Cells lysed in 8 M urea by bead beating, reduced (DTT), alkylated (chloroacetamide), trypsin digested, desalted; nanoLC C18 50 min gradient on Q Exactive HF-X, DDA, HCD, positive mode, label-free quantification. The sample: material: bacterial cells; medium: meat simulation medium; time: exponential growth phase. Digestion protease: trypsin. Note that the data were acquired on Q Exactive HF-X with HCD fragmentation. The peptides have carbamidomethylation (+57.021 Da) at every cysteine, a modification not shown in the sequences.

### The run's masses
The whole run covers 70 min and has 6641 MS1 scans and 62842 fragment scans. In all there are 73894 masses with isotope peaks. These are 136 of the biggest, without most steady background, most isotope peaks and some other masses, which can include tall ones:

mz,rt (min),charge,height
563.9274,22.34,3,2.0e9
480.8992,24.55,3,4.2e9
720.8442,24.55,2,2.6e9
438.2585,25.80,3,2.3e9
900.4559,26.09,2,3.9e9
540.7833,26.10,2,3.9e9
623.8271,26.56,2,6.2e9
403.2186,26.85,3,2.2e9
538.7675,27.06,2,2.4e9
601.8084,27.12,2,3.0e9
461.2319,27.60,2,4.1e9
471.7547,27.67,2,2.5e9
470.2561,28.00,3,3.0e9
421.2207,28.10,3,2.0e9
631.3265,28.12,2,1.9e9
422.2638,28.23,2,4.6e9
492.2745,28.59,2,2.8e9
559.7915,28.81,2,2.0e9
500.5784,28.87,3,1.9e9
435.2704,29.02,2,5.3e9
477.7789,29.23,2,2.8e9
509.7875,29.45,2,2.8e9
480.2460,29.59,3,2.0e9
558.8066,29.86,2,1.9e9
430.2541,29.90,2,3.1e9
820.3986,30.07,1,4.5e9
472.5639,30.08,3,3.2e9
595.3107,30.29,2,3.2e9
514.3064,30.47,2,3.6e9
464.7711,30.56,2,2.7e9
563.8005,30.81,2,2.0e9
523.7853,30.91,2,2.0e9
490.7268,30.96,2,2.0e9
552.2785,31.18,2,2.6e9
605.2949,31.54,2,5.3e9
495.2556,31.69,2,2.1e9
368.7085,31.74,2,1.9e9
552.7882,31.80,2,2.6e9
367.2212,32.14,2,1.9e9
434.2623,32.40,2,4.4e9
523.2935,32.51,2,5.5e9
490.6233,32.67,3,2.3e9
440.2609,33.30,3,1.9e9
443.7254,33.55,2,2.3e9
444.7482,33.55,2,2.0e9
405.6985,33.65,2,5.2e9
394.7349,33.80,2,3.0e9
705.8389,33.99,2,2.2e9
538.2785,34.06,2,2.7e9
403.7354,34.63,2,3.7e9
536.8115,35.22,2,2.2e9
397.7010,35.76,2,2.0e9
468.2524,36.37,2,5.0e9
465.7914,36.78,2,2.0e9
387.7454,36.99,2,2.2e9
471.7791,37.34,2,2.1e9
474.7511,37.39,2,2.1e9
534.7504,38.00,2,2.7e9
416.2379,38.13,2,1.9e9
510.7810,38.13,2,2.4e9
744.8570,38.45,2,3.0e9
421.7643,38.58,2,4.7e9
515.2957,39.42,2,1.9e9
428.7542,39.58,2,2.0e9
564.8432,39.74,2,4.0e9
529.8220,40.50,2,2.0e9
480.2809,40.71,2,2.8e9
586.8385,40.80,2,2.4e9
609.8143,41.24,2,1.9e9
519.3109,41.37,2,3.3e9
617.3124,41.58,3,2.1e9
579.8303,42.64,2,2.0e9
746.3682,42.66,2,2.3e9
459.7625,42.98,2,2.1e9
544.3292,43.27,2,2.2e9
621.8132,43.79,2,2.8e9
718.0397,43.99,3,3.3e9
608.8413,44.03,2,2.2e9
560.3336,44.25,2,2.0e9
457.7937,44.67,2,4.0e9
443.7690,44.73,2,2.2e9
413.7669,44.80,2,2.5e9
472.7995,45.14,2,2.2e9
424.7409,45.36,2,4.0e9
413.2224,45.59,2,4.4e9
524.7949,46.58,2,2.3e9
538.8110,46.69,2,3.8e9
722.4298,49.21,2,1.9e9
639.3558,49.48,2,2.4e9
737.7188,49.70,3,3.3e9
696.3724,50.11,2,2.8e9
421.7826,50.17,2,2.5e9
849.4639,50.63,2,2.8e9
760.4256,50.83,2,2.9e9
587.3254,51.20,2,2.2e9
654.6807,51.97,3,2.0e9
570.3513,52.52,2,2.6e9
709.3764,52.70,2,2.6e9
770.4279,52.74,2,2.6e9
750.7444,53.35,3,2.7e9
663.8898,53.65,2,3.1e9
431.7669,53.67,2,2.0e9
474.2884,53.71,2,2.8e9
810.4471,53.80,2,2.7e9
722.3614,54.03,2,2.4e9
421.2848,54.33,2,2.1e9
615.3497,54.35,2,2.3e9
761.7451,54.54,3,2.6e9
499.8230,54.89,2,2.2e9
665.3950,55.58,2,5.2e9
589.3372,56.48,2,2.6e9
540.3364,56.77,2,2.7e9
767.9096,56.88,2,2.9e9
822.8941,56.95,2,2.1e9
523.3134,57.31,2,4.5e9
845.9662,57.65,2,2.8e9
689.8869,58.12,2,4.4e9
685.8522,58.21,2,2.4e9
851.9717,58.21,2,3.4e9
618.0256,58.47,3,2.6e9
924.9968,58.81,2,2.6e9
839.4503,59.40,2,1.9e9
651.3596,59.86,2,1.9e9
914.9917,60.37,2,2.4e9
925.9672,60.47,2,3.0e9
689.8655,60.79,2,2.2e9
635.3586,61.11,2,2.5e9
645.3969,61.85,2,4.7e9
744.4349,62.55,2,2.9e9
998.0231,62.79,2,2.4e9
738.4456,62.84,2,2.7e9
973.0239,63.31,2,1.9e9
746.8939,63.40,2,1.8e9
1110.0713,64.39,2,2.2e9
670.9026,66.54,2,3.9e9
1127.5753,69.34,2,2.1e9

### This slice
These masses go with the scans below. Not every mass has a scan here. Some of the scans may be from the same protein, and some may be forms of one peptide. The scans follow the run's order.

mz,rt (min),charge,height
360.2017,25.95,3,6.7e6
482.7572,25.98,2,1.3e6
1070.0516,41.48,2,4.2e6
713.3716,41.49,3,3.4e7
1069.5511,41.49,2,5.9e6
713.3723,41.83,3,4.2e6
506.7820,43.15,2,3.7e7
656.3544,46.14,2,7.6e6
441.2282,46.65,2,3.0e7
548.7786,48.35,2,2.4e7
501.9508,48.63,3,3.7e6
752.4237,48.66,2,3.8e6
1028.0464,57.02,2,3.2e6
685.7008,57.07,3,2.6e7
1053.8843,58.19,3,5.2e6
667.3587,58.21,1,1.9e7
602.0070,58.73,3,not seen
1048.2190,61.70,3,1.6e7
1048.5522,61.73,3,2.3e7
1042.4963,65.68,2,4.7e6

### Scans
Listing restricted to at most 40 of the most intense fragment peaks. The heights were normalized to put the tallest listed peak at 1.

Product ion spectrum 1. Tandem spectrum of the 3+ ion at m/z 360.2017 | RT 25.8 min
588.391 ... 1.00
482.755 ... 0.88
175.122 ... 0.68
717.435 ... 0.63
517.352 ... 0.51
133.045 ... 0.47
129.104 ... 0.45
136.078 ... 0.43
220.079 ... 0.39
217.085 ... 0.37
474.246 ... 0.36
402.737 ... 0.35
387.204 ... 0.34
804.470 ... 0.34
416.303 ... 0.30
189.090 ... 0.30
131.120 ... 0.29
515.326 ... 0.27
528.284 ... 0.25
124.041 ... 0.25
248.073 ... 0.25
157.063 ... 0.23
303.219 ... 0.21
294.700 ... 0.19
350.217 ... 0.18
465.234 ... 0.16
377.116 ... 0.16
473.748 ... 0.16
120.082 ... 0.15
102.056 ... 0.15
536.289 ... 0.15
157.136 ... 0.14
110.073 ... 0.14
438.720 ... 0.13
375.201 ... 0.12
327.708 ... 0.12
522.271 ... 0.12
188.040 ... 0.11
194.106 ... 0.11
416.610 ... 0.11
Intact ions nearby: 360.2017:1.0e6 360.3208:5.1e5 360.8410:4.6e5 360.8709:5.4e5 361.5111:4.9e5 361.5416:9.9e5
Possible identities:
1. ICSEATLKR isolated at M+1 (confidence 99%)
Fragment assignments: 102.056 imm(E) | 133.045 imm(C(cam)) | 175.122 y1+ | 189.090 internal SE-CO | 217.085 internal SE | 220.079 internal CS-CO | 248.073 internal CS | 294.700 y5++ | 303.219 y2+ | 350.217 y6-H2O++ | 377.116 internal CSE | 402.737 y7++ | 416.303 y3+ | 473.748 y8-H2O++ | 474.246 y8-NH3++ | 482.755 y8++ | 517.352 y4+ | 588.391 y5+ | 717.435 y6+ | 804.470 y7+

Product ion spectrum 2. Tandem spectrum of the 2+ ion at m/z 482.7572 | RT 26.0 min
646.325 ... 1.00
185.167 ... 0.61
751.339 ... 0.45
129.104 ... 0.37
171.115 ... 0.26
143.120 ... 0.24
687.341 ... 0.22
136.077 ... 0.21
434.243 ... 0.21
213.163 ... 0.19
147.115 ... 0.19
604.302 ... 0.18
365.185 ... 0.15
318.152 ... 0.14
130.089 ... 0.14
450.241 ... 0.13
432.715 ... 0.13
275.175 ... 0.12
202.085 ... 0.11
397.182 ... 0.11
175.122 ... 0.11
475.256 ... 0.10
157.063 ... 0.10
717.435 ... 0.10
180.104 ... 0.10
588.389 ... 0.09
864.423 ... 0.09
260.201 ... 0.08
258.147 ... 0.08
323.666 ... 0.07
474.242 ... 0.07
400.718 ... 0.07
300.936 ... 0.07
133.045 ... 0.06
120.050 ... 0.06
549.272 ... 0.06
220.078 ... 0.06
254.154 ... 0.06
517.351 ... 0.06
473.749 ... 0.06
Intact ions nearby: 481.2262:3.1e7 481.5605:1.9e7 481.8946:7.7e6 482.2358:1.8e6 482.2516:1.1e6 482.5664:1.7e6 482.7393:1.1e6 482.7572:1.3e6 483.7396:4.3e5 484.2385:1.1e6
Possible identities:
1. VLM[+15.9949]EAEQK isolated at M+1 (confidence 90%)
Fragment assignments: 129.104 y1-H2O+ | 130.089 y1-NH3+ | 147.115 y1+ | 185.167 a2+ | 213.163 b2+ | 258.147 y2-NH3+ | 275.175 y2+ | 400.718 y7-CH4SO++ | 432.715 y7++ | 475.256 y4+ | 604.302 y5+ | 687.341 y6-CH4SO+ | 751.339 y6+ | 864.423 y7+

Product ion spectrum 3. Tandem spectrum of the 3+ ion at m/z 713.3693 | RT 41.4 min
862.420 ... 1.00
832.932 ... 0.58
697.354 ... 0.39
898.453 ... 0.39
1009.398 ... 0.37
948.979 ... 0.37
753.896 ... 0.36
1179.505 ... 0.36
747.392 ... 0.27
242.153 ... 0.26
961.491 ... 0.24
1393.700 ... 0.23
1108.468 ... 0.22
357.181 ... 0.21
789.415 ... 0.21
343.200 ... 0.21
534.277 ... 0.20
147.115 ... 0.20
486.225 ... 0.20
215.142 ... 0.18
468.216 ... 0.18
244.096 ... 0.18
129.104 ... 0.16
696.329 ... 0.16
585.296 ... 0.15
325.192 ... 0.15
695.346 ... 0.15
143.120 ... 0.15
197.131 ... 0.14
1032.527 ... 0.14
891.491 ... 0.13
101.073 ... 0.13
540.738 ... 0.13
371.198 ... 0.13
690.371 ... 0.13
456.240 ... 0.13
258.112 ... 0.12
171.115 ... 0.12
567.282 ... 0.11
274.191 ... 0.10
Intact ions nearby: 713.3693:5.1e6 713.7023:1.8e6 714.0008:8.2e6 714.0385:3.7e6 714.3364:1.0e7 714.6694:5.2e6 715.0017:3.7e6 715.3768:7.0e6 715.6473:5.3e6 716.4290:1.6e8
Possible identities:
1. GALTMSAIGTSQESADKETIK (confidence 90%)
Fragment assignments: 101.073 a2+ | 129.104 y1-H2O+ | 143.120 internal IG-CO | 147.115 y1+ | 171.115 internal IG | 197.131 internal LT-H2O | 215.142 internal LT | 242.153 b3+ | 258.112 internal QE | 325.192 b4-H2O+ | 343.200 b4+ | 697.354 y13++ | 753.896 y14++ | 789.415 y15++ | 832.932 y16++ | 891.491 y8+ | 898.453 y17++ | 948.979 y18++ | 1032.527 y20-NH3++ | 1393.700 y13+
Looks chimeric with: TDNPEHEDAVAVNGGVMEVR/3 at m/z 713.67, with 274.191 y2+ | 534.277 y4+ | 690.371 y6+ | 747.392 y7+ | 1009.398 b9+ | 1108.468 b10+ | 1179.505 b11+

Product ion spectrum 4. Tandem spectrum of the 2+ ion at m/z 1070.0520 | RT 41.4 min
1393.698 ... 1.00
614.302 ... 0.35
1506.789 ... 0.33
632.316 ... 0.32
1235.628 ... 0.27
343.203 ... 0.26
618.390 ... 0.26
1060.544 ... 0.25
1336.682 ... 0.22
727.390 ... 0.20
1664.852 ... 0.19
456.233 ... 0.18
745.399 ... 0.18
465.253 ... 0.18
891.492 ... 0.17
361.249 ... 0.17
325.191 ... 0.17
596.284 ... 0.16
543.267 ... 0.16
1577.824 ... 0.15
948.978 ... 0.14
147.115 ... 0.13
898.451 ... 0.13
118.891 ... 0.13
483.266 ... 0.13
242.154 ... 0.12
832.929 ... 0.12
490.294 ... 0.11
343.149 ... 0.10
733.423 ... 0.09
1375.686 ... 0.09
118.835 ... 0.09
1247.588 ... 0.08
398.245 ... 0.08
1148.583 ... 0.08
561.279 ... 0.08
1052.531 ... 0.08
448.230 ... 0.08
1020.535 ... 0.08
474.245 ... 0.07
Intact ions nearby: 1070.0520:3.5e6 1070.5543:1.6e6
Possible identities:
1. GALTMSAIGTSQESADKETIK isolated at M+1 (confidence 99%)
Fragment assignments: 147.115 y1+ | 242.154 b3+ | 325.191 b4-H2O+ | 343.203 b4+ | 361.249 y3+ | 456.233 b5-H2O+ | 474.245 b5+ | 490.294 y4+ | 543.267 b6-H2O+ | 561.279 b6+ | 614.302 b7-H2O+ | 618.390 y5+ | 632.316 b7+ | 727.390 b8-H2O+ | 733.423 y6+ | 745.399 b8+ | 832.929 y16++ | 891.492 y8+ | 898.451 y17++ | 948.978 y18++ | 1020.535 y9+ | 1060.544 precursor-H2O++ | 1235.628 y11+ | 1336.682 y12+ | 1375.686 y13-H2O+ | 1393.698 y13+ | 1506.789 y14+ | 1577.824 y15+ | 1664.852 y16+

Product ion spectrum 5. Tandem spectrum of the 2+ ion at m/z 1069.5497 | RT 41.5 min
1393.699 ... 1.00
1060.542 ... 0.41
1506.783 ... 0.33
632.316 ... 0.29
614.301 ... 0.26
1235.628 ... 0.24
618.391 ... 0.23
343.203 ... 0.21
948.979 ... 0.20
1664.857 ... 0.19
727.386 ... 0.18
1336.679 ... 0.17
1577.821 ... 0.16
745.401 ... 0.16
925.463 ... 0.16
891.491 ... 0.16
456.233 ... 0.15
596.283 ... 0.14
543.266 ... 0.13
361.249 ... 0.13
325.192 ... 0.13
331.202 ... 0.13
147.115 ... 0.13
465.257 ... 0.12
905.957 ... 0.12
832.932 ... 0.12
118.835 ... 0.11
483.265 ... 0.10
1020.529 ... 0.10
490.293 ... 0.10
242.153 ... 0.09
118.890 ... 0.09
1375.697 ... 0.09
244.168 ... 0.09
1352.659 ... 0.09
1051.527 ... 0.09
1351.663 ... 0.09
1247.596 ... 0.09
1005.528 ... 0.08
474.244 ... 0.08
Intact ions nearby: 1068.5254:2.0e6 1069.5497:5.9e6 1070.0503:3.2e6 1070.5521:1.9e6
The same neutral mass as scan 3, at another charge and at about the same time. Shared peaks include scan 3's b3+, b4+, y1+, y8+, y13+, y16++ and y18++.
Possible identities:
1. GALTMSAIGTSQESADKETIK (confidence 99%)
Fragment assignments: 147.115 y1+ | 242.153 b3+ | 325.192 b4-H2O+ | 343.203 b4+ | 361.249 y3+ | 456.233 b5-H2O+ | 474.244 b5+ | 490.293 y4+ | 543.266 b6-H2O+ | 614.301 b7-H2O+ | 618.391 y5+ | 632.316 b7+ | 727.386 b8-H2O+ | 745.401 b8+ | 832.932 y16++ | 891.491 y8+ | 948.979 y18++ | 1005.528 y19++ | 1020.529 y9+ | 1060.542 precursor-H2O++ | 1235.628 y11+ | 1336.679 y12+ | 1375.697 y13-H2O+ | 1393.699 y13+ | 1506.783 y14+ | 1577.821 y15+ | 1664.857 y16+

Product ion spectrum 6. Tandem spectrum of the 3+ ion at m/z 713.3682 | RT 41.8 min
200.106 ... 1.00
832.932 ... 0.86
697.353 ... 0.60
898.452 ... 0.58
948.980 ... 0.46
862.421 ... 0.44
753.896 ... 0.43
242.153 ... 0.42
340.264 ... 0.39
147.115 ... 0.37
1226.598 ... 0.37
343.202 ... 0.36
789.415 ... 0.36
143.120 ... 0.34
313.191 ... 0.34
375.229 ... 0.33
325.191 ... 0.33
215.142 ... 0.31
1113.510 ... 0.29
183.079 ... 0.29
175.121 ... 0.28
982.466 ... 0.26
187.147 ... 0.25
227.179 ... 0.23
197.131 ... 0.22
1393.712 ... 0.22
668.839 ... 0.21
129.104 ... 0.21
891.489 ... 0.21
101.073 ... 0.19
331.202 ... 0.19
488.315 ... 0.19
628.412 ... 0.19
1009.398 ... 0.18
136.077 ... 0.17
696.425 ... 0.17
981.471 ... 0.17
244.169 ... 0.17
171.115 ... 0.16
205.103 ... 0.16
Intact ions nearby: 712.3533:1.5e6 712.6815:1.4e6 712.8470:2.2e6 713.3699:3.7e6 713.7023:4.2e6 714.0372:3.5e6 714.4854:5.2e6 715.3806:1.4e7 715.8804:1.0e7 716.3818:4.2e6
The same neutral mass as scan 5, at another charge and at about the same time. Shared peaks include that scan's b3+, b4+, y1+, y8+, y16++ and y18++.
Possible identities:
1. GALTMSAIGTSQESADKETIK (confidence 90%)
Fragment assignments: 101.073 a2+ | 129.104 y1-H2O+ | 143.120 internal IG-CO | 147.115 y1+ | 171.115 internal IG | 187.147 internal LT-CO | 197.131 internal LT-H2O | 215.142 internal LT | 242.153 b3+ | 325.191 b4-H2O+ | 343.202 b4+ | 668.839 y12++ | 697.353 y13++ | 753.896 y14++ | 789.415 y15++ | 832.932 y16++ | 891.489 y8+ | 898.452 y17++ | 948.980 y18++

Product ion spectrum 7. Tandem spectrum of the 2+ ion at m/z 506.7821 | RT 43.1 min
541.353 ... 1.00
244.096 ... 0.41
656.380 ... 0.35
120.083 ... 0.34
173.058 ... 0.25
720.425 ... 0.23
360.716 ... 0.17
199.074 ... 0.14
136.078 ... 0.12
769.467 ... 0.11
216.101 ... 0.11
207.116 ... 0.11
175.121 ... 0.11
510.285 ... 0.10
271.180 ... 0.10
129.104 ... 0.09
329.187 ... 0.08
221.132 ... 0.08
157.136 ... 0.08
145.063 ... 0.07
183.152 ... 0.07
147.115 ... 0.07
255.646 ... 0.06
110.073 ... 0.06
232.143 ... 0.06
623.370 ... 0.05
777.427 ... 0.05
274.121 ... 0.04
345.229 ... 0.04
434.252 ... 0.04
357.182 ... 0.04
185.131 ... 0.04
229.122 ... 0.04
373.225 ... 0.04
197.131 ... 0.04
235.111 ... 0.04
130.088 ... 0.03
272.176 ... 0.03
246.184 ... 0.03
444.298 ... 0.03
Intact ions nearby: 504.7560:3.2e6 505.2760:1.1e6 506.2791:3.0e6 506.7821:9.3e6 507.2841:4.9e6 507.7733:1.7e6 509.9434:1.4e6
Possible identities: unknown

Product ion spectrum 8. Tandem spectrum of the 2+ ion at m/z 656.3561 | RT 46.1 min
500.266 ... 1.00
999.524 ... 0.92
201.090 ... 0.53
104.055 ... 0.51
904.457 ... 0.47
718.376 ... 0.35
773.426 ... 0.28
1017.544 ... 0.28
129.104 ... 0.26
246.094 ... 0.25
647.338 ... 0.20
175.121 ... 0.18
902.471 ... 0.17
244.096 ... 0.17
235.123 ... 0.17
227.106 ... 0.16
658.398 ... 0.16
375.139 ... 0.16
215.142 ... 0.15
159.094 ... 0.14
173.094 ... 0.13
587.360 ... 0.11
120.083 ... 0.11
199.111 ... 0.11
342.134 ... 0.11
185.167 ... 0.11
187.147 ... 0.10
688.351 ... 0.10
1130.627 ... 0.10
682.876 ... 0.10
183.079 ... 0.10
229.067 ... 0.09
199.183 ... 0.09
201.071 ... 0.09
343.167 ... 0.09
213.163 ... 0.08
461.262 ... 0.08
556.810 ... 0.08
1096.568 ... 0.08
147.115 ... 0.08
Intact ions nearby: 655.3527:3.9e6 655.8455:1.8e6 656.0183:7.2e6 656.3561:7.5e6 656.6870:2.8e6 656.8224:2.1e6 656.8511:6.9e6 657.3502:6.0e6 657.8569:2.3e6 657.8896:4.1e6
Possible identities: unknown

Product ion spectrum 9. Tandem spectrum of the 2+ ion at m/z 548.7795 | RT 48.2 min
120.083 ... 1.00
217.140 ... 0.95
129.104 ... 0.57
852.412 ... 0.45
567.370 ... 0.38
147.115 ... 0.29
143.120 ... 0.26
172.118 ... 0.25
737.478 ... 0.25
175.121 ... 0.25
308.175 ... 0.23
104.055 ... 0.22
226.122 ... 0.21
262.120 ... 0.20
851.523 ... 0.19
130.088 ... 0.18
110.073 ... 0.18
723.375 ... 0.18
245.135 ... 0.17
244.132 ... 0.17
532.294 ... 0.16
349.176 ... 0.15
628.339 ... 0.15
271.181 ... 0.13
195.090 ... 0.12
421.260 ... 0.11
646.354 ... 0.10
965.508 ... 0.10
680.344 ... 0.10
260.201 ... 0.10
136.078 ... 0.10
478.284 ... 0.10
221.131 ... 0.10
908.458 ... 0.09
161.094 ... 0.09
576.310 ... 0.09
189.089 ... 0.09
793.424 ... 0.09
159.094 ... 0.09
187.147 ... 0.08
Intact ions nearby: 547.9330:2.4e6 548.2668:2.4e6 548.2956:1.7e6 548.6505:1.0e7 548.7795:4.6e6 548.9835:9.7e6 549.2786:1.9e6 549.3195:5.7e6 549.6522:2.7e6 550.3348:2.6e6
Possible identities:
1. MIEFNISDK (confidence 99%)
Fragment assignments: 104.055 imm(M) | 120.083 imm(F) | 129.104 y1-H2O+ | 130.088 y1-NH3+ | 147.115 y1+ | 217.140 a2+ | 244.132 y2-H2O+ | 245.135 b2+ | 262.120 internal FN | 349.176 y3+ | 576.310 y5+ | 723.375 y6+ | 965.508 y8+
Looks chimeric with: DKSTLTFNGIGHIIK/3 at m/z 548.65, with 260.201 y2+ | 567.370 y5+ | 737.478 y7+ | 793.424 b7+ | 851.523 y8+

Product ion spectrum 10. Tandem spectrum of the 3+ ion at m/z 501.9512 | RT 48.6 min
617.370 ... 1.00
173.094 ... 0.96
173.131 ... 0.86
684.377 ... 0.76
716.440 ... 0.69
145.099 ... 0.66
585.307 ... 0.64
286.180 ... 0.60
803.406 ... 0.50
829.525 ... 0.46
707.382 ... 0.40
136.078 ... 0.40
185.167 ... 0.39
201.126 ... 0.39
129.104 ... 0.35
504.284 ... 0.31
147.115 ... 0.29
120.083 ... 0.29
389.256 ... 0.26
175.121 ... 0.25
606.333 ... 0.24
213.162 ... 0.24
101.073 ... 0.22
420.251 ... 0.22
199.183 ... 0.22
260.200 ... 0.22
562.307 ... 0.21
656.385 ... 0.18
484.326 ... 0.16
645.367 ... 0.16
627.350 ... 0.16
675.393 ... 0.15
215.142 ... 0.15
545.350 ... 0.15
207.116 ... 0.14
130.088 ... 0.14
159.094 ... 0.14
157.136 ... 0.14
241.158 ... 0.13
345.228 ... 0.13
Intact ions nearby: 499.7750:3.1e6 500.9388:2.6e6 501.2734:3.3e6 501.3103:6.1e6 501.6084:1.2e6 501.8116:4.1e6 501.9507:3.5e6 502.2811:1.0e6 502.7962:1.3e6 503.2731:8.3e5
Possible identities:
1. ARVEEVLTWATTK (confidence 99%)
Fragment assignments: 129.104 y1-H2O+ | 130.088 y1-NH3+ | 147.115 y1+ | 159.094 imm(W) | 420.251 y4+ | 585.307 b5+ | 606.333 y5+ | 656.385 a6+ | 684.377 b6+ | 707.382 y6+
Looks chimeric with: TALVIDTLR/2 at m/z 501.31, with 173.094 b2+ | 175.121 y1+ | 286.180 b3+ | 389.256 y3+ | 504.284 y4+ | 617.370 y5+ | 716.440 y6+ | 829.525 y7+

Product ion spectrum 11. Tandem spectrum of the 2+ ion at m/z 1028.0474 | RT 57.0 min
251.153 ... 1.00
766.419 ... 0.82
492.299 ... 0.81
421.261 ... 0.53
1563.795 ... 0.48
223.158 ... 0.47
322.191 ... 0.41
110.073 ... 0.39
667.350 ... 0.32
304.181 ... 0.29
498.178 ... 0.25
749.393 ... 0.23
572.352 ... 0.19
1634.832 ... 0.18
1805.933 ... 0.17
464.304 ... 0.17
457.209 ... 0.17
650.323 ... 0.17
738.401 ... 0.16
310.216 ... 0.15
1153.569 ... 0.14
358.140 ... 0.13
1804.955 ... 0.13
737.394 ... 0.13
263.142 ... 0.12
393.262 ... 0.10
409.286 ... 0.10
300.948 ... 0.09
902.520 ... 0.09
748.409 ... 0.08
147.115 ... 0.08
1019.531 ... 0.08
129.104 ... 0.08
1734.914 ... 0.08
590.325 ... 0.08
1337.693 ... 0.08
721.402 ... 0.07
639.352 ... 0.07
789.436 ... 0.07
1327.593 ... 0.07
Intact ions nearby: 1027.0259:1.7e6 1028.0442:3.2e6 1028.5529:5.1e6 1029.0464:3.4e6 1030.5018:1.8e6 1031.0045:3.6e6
Possible identities:
1. HLAVAPEALGMEVFSDQIK (confidence 99%)
Fragment assignments: 110.073 imm(H) | 129.104 y1-H2O+ | 147.115 y1+ | 223.158 a2+ | 251.153 b2+ | 304.181 b3-H2O+ | 322.191 b3+ | 421.261 b4+ | 464.304 a5+ | 492.299 b5+ | 590.325 y5+ | 737.394 y6+ | 789.436 b8+ | 902.520 b9+ | 1019.531 precursor-NH3++ | 1153.569 y10+ | 1337.693 y12+ | 1563.795 y14+ | 1634.832 y15+

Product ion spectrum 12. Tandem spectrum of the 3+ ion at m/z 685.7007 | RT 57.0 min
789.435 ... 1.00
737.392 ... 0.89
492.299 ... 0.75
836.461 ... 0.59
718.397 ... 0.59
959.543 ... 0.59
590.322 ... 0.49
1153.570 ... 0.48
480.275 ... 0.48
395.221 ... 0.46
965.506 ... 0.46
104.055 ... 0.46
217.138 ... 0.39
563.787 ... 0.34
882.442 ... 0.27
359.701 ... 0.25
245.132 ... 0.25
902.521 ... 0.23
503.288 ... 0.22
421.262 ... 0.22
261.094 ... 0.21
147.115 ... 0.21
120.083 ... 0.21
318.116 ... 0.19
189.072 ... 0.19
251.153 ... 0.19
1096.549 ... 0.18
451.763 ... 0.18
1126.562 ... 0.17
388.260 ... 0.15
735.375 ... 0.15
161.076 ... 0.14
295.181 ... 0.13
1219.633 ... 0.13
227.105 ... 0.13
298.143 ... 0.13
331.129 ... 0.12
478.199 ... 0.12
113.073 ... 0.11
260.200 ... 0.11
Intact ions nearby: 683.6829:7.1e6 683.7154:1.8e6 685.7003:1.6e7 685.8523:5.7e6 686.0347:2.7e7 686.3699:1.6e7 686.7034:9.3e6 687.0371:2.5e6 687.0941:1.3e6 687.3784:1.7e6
Same neutral mass as scan 11, in a different charge state and at about the same time. The peaks in common include scan 11's b4+, b5+, b8+, b9+, y1+, y5+, y6+ and y10+.
Possible identities:
1. HLAVAPEALGMEVFSDQIK (confidence 99%)
Fragment assignments: 104.055 imm(M) | 120.083 imm(F) | 147.115 y1+ | 161.076 internal GM-CO | 189.072 internal GM | 227.105 internal PE | 251.153 b2+ | 260.200 y2+ | 261.094 internal ME | 295.181 b6++ | 298.143 internal APE | 318.116 internal GME | 331.129 internal SDQ | 359.701 b7++ | 388.260 y3+ | 395.221 b8++ | 421.262 b4+ | 451.763 b9++ | 478.199 internal FSDQ | 480.275 b10++ | 492.299 b5+ | 503.288 y4+ | 590.322 y5+ | 718.397 b7+ | 737.392 y6+ | 789.435 b8+ | 836.461 y7+ | 902.521 b9+ | 959.543 b10+ | 965.506 y8+ | 1096.549 y9+ | 1153.570 y10+ | 1219.633 b12+

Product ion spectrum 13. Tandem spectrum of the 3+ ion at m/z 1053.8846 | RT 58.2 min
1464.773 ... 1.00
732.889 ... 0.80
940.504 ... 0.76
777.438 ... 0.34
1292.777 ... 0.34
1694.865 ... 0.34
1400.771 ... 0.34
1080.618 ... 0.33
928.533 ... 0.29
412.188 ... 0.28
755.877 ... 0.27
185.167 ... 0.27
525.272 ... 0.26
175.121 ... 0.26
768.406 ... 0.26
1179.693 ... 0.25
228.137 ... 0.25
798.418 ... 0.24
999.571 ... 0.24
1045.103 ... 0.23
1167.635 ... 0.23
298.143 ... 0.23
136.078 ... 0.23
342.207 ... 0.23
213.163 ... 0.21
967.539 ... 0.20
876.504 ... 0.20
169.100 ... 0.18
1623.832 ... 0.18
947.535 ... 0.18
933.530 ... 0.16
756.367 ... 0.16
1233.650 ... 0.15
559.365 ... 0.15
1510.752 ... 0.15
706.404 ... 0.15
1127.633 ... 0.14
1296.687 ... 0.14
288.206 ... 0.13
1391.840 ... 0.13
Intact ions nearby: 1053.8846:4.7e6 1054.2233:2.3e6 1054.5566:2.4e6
Possible identities:
1. VAGVDIQHIGDAGYGGLAPAENIYAM[+15.9949]SLAIR isolated at M+1 (confidence 90%)
Fragment assignments: 136.078 imm(Y) | 169.100 internal AP | 175.121 y1+ | 228.137 b3+ | 288.206 y2+ | 298.143 internal PAE | 412.188 internal PAEN | 525.272 internal PAENI | 559.365 y5+ | 706.404 y6+ | 732.889 y13++ | 755.877 b16++ | 768.406 y14++ | 777.438 y7+ | 876.504 y8-CH4SO+ | 933.530 b9+ | 940.504 y8+ | 1167.635 y10+ | 1233.650 b13+ | 1296.687 y11+ | 1400.771 y13-CH4SO+ | 1464.773 y13+ | 1510.752 b16+ | 1623.832 b17+ | 1694.865 b18+

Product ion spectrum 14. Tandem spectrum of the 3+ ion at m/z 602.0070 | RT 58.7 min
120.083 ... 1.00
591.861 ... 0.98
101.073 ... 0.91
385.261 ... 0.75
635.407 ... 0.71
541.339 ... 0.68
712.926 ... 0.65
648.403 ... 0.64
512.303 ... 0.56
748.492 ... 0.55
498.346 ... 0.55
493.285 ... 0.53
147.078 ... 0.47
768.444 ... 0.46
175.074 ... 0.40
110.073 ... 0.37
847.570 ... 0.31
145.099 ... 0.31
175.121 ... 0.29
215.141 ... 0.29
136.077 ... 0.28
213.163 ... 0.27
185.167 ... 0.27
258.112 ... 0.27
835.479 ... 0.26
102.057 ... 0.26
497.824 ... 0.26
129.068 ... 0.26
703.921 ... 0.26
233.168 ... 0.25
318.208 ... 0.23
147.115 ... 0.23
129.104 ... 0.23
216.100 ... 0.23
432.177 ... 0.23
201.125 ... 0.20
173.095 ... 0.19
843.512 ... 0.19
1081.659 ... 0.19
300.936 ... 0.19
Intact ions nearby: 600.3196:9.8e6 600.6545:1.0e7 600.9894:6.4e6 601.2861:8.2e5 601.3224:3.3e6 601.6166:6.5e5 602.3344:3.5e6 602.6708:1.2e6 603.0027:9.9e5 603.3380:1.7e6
Possible identities: no peptide assigned

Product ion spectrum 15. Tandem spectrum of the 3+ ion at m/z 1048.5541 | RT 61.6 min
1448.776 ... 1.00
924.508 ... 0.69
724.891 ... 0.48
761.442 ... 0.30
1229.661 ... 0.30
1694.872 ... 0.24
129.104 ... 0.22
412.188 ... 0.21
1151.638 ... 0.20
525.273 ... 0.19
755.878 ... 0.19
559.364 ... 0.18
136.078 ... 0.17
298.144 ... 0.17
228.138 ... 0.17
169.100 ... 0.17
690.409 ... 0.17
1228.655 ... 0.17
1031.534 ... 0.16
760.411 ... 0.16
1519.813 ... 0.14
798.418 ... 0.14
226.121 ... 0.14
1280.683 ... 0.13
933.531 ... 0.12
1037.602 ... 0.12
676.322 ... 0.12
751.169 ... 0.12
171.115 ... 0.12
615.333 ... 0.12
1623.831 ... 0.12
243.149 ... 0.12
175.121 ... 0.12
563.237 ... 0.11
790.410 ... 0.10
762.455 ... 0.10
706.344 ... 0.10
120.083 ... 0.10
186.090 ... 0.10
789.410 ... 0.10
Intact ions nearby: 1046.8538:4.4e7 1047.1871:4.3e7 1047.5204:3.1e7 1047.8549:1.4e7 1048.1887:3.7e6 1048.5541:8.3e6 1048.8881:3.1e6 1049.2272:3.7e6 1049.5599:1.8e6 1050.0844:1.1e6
Possible identities:
1. VAGVDIQHIGDAGYGGLAPAENIYAMSLAIR isolated at M+1 (confidence 90%)
Fragment assignments: 136.078 imm(Y) | 169.100 internal AP | 171.115 b2+ | 175.121 y1+ | 228.138 b3+ | 298.144 internal PAE | 412.188 internal PAEN | 525.273 internal PAENI | 559.364 y5+ | 690.409 y6+ | 724.891 y13++ | 755.878 b16++ | 760.411 y14++ | 761.442 y7+ | 924.508 y8+ | 933.531 b9+ | 1037.602 y9+ | 1151.638 y10+ | 1280.683 y11+ | 1448.776 y13+ | 1519.813 y14+ | 1623.831 b17+ | 1694.872 b18+

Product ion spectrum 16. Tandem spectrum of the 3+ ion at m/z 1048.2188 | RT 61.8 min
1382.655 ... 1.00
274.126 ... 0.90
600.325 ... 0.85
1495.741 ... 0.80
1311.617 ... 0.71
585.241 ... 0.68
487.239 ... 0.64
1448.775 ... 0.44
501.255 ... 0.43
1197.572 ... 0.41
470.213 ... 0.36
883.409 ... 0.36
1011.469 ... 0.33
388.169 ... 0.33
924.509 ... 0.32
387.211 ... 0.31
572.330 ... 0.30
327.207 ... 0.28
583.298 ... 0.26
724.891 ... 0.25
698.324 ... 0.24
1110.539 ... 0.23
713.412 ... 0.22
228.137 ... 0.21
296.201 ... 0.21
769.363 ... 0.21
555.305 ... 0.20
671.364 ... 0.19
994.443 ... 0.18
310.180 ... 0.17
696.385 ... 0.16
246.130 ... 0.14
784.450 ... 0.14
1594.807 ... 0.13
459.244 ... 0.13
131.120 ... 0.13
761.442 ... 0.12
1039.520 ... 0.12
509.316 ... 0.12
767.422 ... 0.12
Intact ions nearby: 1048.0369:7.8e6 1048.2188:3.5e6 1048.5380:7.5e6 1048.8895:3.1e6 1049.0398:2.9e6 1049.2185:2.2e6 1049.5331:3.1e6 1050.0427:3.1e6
Possible identities:
1. VAGVDIQHIGDAGYGGLAPAENIYAMSLAIR (confidence 60%)
Fragment assignments: 228.137 b3+ | 327.207 b4+ | 724.891 y13++ | 761.442 y7+ | 924.509 y8+ | 1448.775 y13+
Looks chimeric with: ICLNVLANSVQNAIDCYK/2 at m/z 1048.03, with 274.126 b2+ | 310.180 y2+ | 387.211 b3+ | 470.213 y3+ | 501.255 b4+ | 585.241 y4+ | 600.325 b5+ | 698.324 y5+ | 713.412 b6+ | 769.363 y6+ | 784.450 b7+ | 883.409 y7+ | 1011.469 y8+ | 1110.539 y9+ | 1197.572 y10+ | 1311.617 y11+ | 1382.655 y12+ | 1495.741 y13+ | 1594.807 y14+

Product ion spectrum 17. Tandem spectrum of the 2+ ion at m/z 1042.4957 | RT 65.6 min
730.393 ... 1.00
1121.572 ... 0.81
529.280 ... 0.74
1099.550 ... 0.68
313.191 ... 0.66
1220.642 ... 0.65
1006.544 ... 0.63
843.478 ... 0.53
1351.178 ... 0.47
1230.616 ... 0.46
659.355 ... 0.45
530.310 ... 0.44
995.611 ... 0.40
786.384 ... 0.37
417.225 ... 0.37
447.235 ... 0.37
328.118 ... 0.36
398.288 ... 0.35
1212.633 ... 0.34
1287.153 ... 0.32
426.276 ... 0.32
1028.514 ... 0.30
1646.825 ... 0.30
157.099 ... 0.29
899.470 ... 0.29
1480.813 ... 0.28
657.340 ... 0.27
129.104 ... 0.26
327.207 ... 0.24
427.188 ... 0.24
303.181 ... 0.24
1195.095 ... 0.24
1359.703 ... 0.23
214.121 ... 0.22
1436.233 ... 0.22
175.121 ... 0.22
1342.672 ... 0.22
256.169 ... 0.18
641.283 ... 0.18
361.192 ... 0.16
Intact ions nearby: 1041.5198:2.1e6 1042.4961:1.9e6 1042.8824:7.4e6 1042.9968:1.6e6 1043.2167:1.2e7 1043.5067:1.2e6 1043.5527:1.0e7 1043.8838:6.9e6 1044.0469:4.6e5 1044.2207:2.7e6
Possible identities:
1. MDTFTEFIAEIEQPEQR (confidence 99%)
Fragment assignments: 175.121 y1+ | 303.181 y2+ | 529.280 y4+ | 657.340 y5+ | 786.384 y6+ | 899.470 y7+ | 1028.514 y8+ | 1099.550 y9+ | 1212.633 y10+ | 1342.672 y11-NH3+ | 1359.703 y11+

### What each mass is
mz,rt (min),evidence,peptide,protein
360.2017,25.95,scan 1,ICSEATLKR isolated at M+1,Haloacid dehalogenase-like hydrolase (A0AAW9KCF9)
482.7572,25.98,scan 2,VLM[+15.9949]EAEQK isolated at M+1,UPF0342 protein RAK27_15575 (A0AAW9JTA1)
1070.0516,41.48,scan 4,GALTMSAIGTSQESADKETIK isolated at M+1,Haloacid dehalogenase-like hydrolase (A0AAW9KCF9)
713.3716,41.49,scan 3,GALTMSAIGTSQESADKETIK,Haloacid dehalogenase-like hydrolase (A0AAW9KCF9)
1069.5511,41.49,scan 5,GALTMSAIGTSQESADKETIK,Haloacid dehalogenase-like hydrolase (A0AAW9KCF9)
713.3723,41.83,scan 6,GALTMSAIGTSQESADKETIK,Haloacid dehalogenase-like hydrolase (A0AAW9KCF9)
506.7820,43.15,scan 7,unknown,-
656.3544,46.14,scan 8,unknown,-
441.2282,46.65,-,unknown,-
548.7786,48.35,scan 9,MIEFNISDK,Iron chaperone (A0AAW9K781)
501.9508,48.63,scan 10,ARVEEVLTWATTK,Iron chaperone (A0AAW9K781)
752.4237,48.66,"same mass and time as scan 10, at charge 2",ARVEEVLTWATTK,Iron chaperone (A0AAW9K781)
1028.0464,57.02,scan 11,HLAVAPEALGMEVFSDQIK,Iron chaperone (A0AAW9K781)
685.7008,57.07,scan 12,HLAVAPEALGMEVFSDQIK,Iron chaperone (A0AAW9K781)
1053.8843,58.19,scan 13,VAGVDIQHIGDAGYGGLAPAENIYAM[+15.9949]SLAIR isolated at M+1,Haloacid dehalogenase-like hydrolase (A0AAW9KCF9)
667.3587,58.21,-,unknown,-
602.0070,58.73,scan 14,unknown,-
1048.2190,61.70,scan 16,VAGVDIQHIGDAGYGGLAPAENIYAMSLAIR (uncertain),"Haloacid dehalogenase-like hydrolase (A0AAW9KCF9), if the peptide is right"
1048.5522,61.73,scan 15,VAGVDIQHIGDAGYGGLAPAENIYAMSLAIR isolated at M+1,Haloacid dehalogenase-like hydrolase (A0AAW9KCF9)
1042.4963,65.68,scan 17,MDTFTEFIAEIEQPEQR,Iron chaperone (A0AAW9K781)

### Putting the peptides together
- Scans 1, 3, 4, 5, 6, 13 and 15: 3 peptides of Haloacid dehalogenase-like hydrolase (RAK27_14195, A0AAW9KCF9). These scans cover residues 137-145, 242-262 and 270-300 of its 315 residues. Scan 16 may belong here too.
- Scans 9, 10, 11, 12 and 17: 4 peptides of Iron chaperone (RAK27_13190, A0AAW9K781). These scans cover residues 1-30, 61-79 and 106-114 of its 123 residues.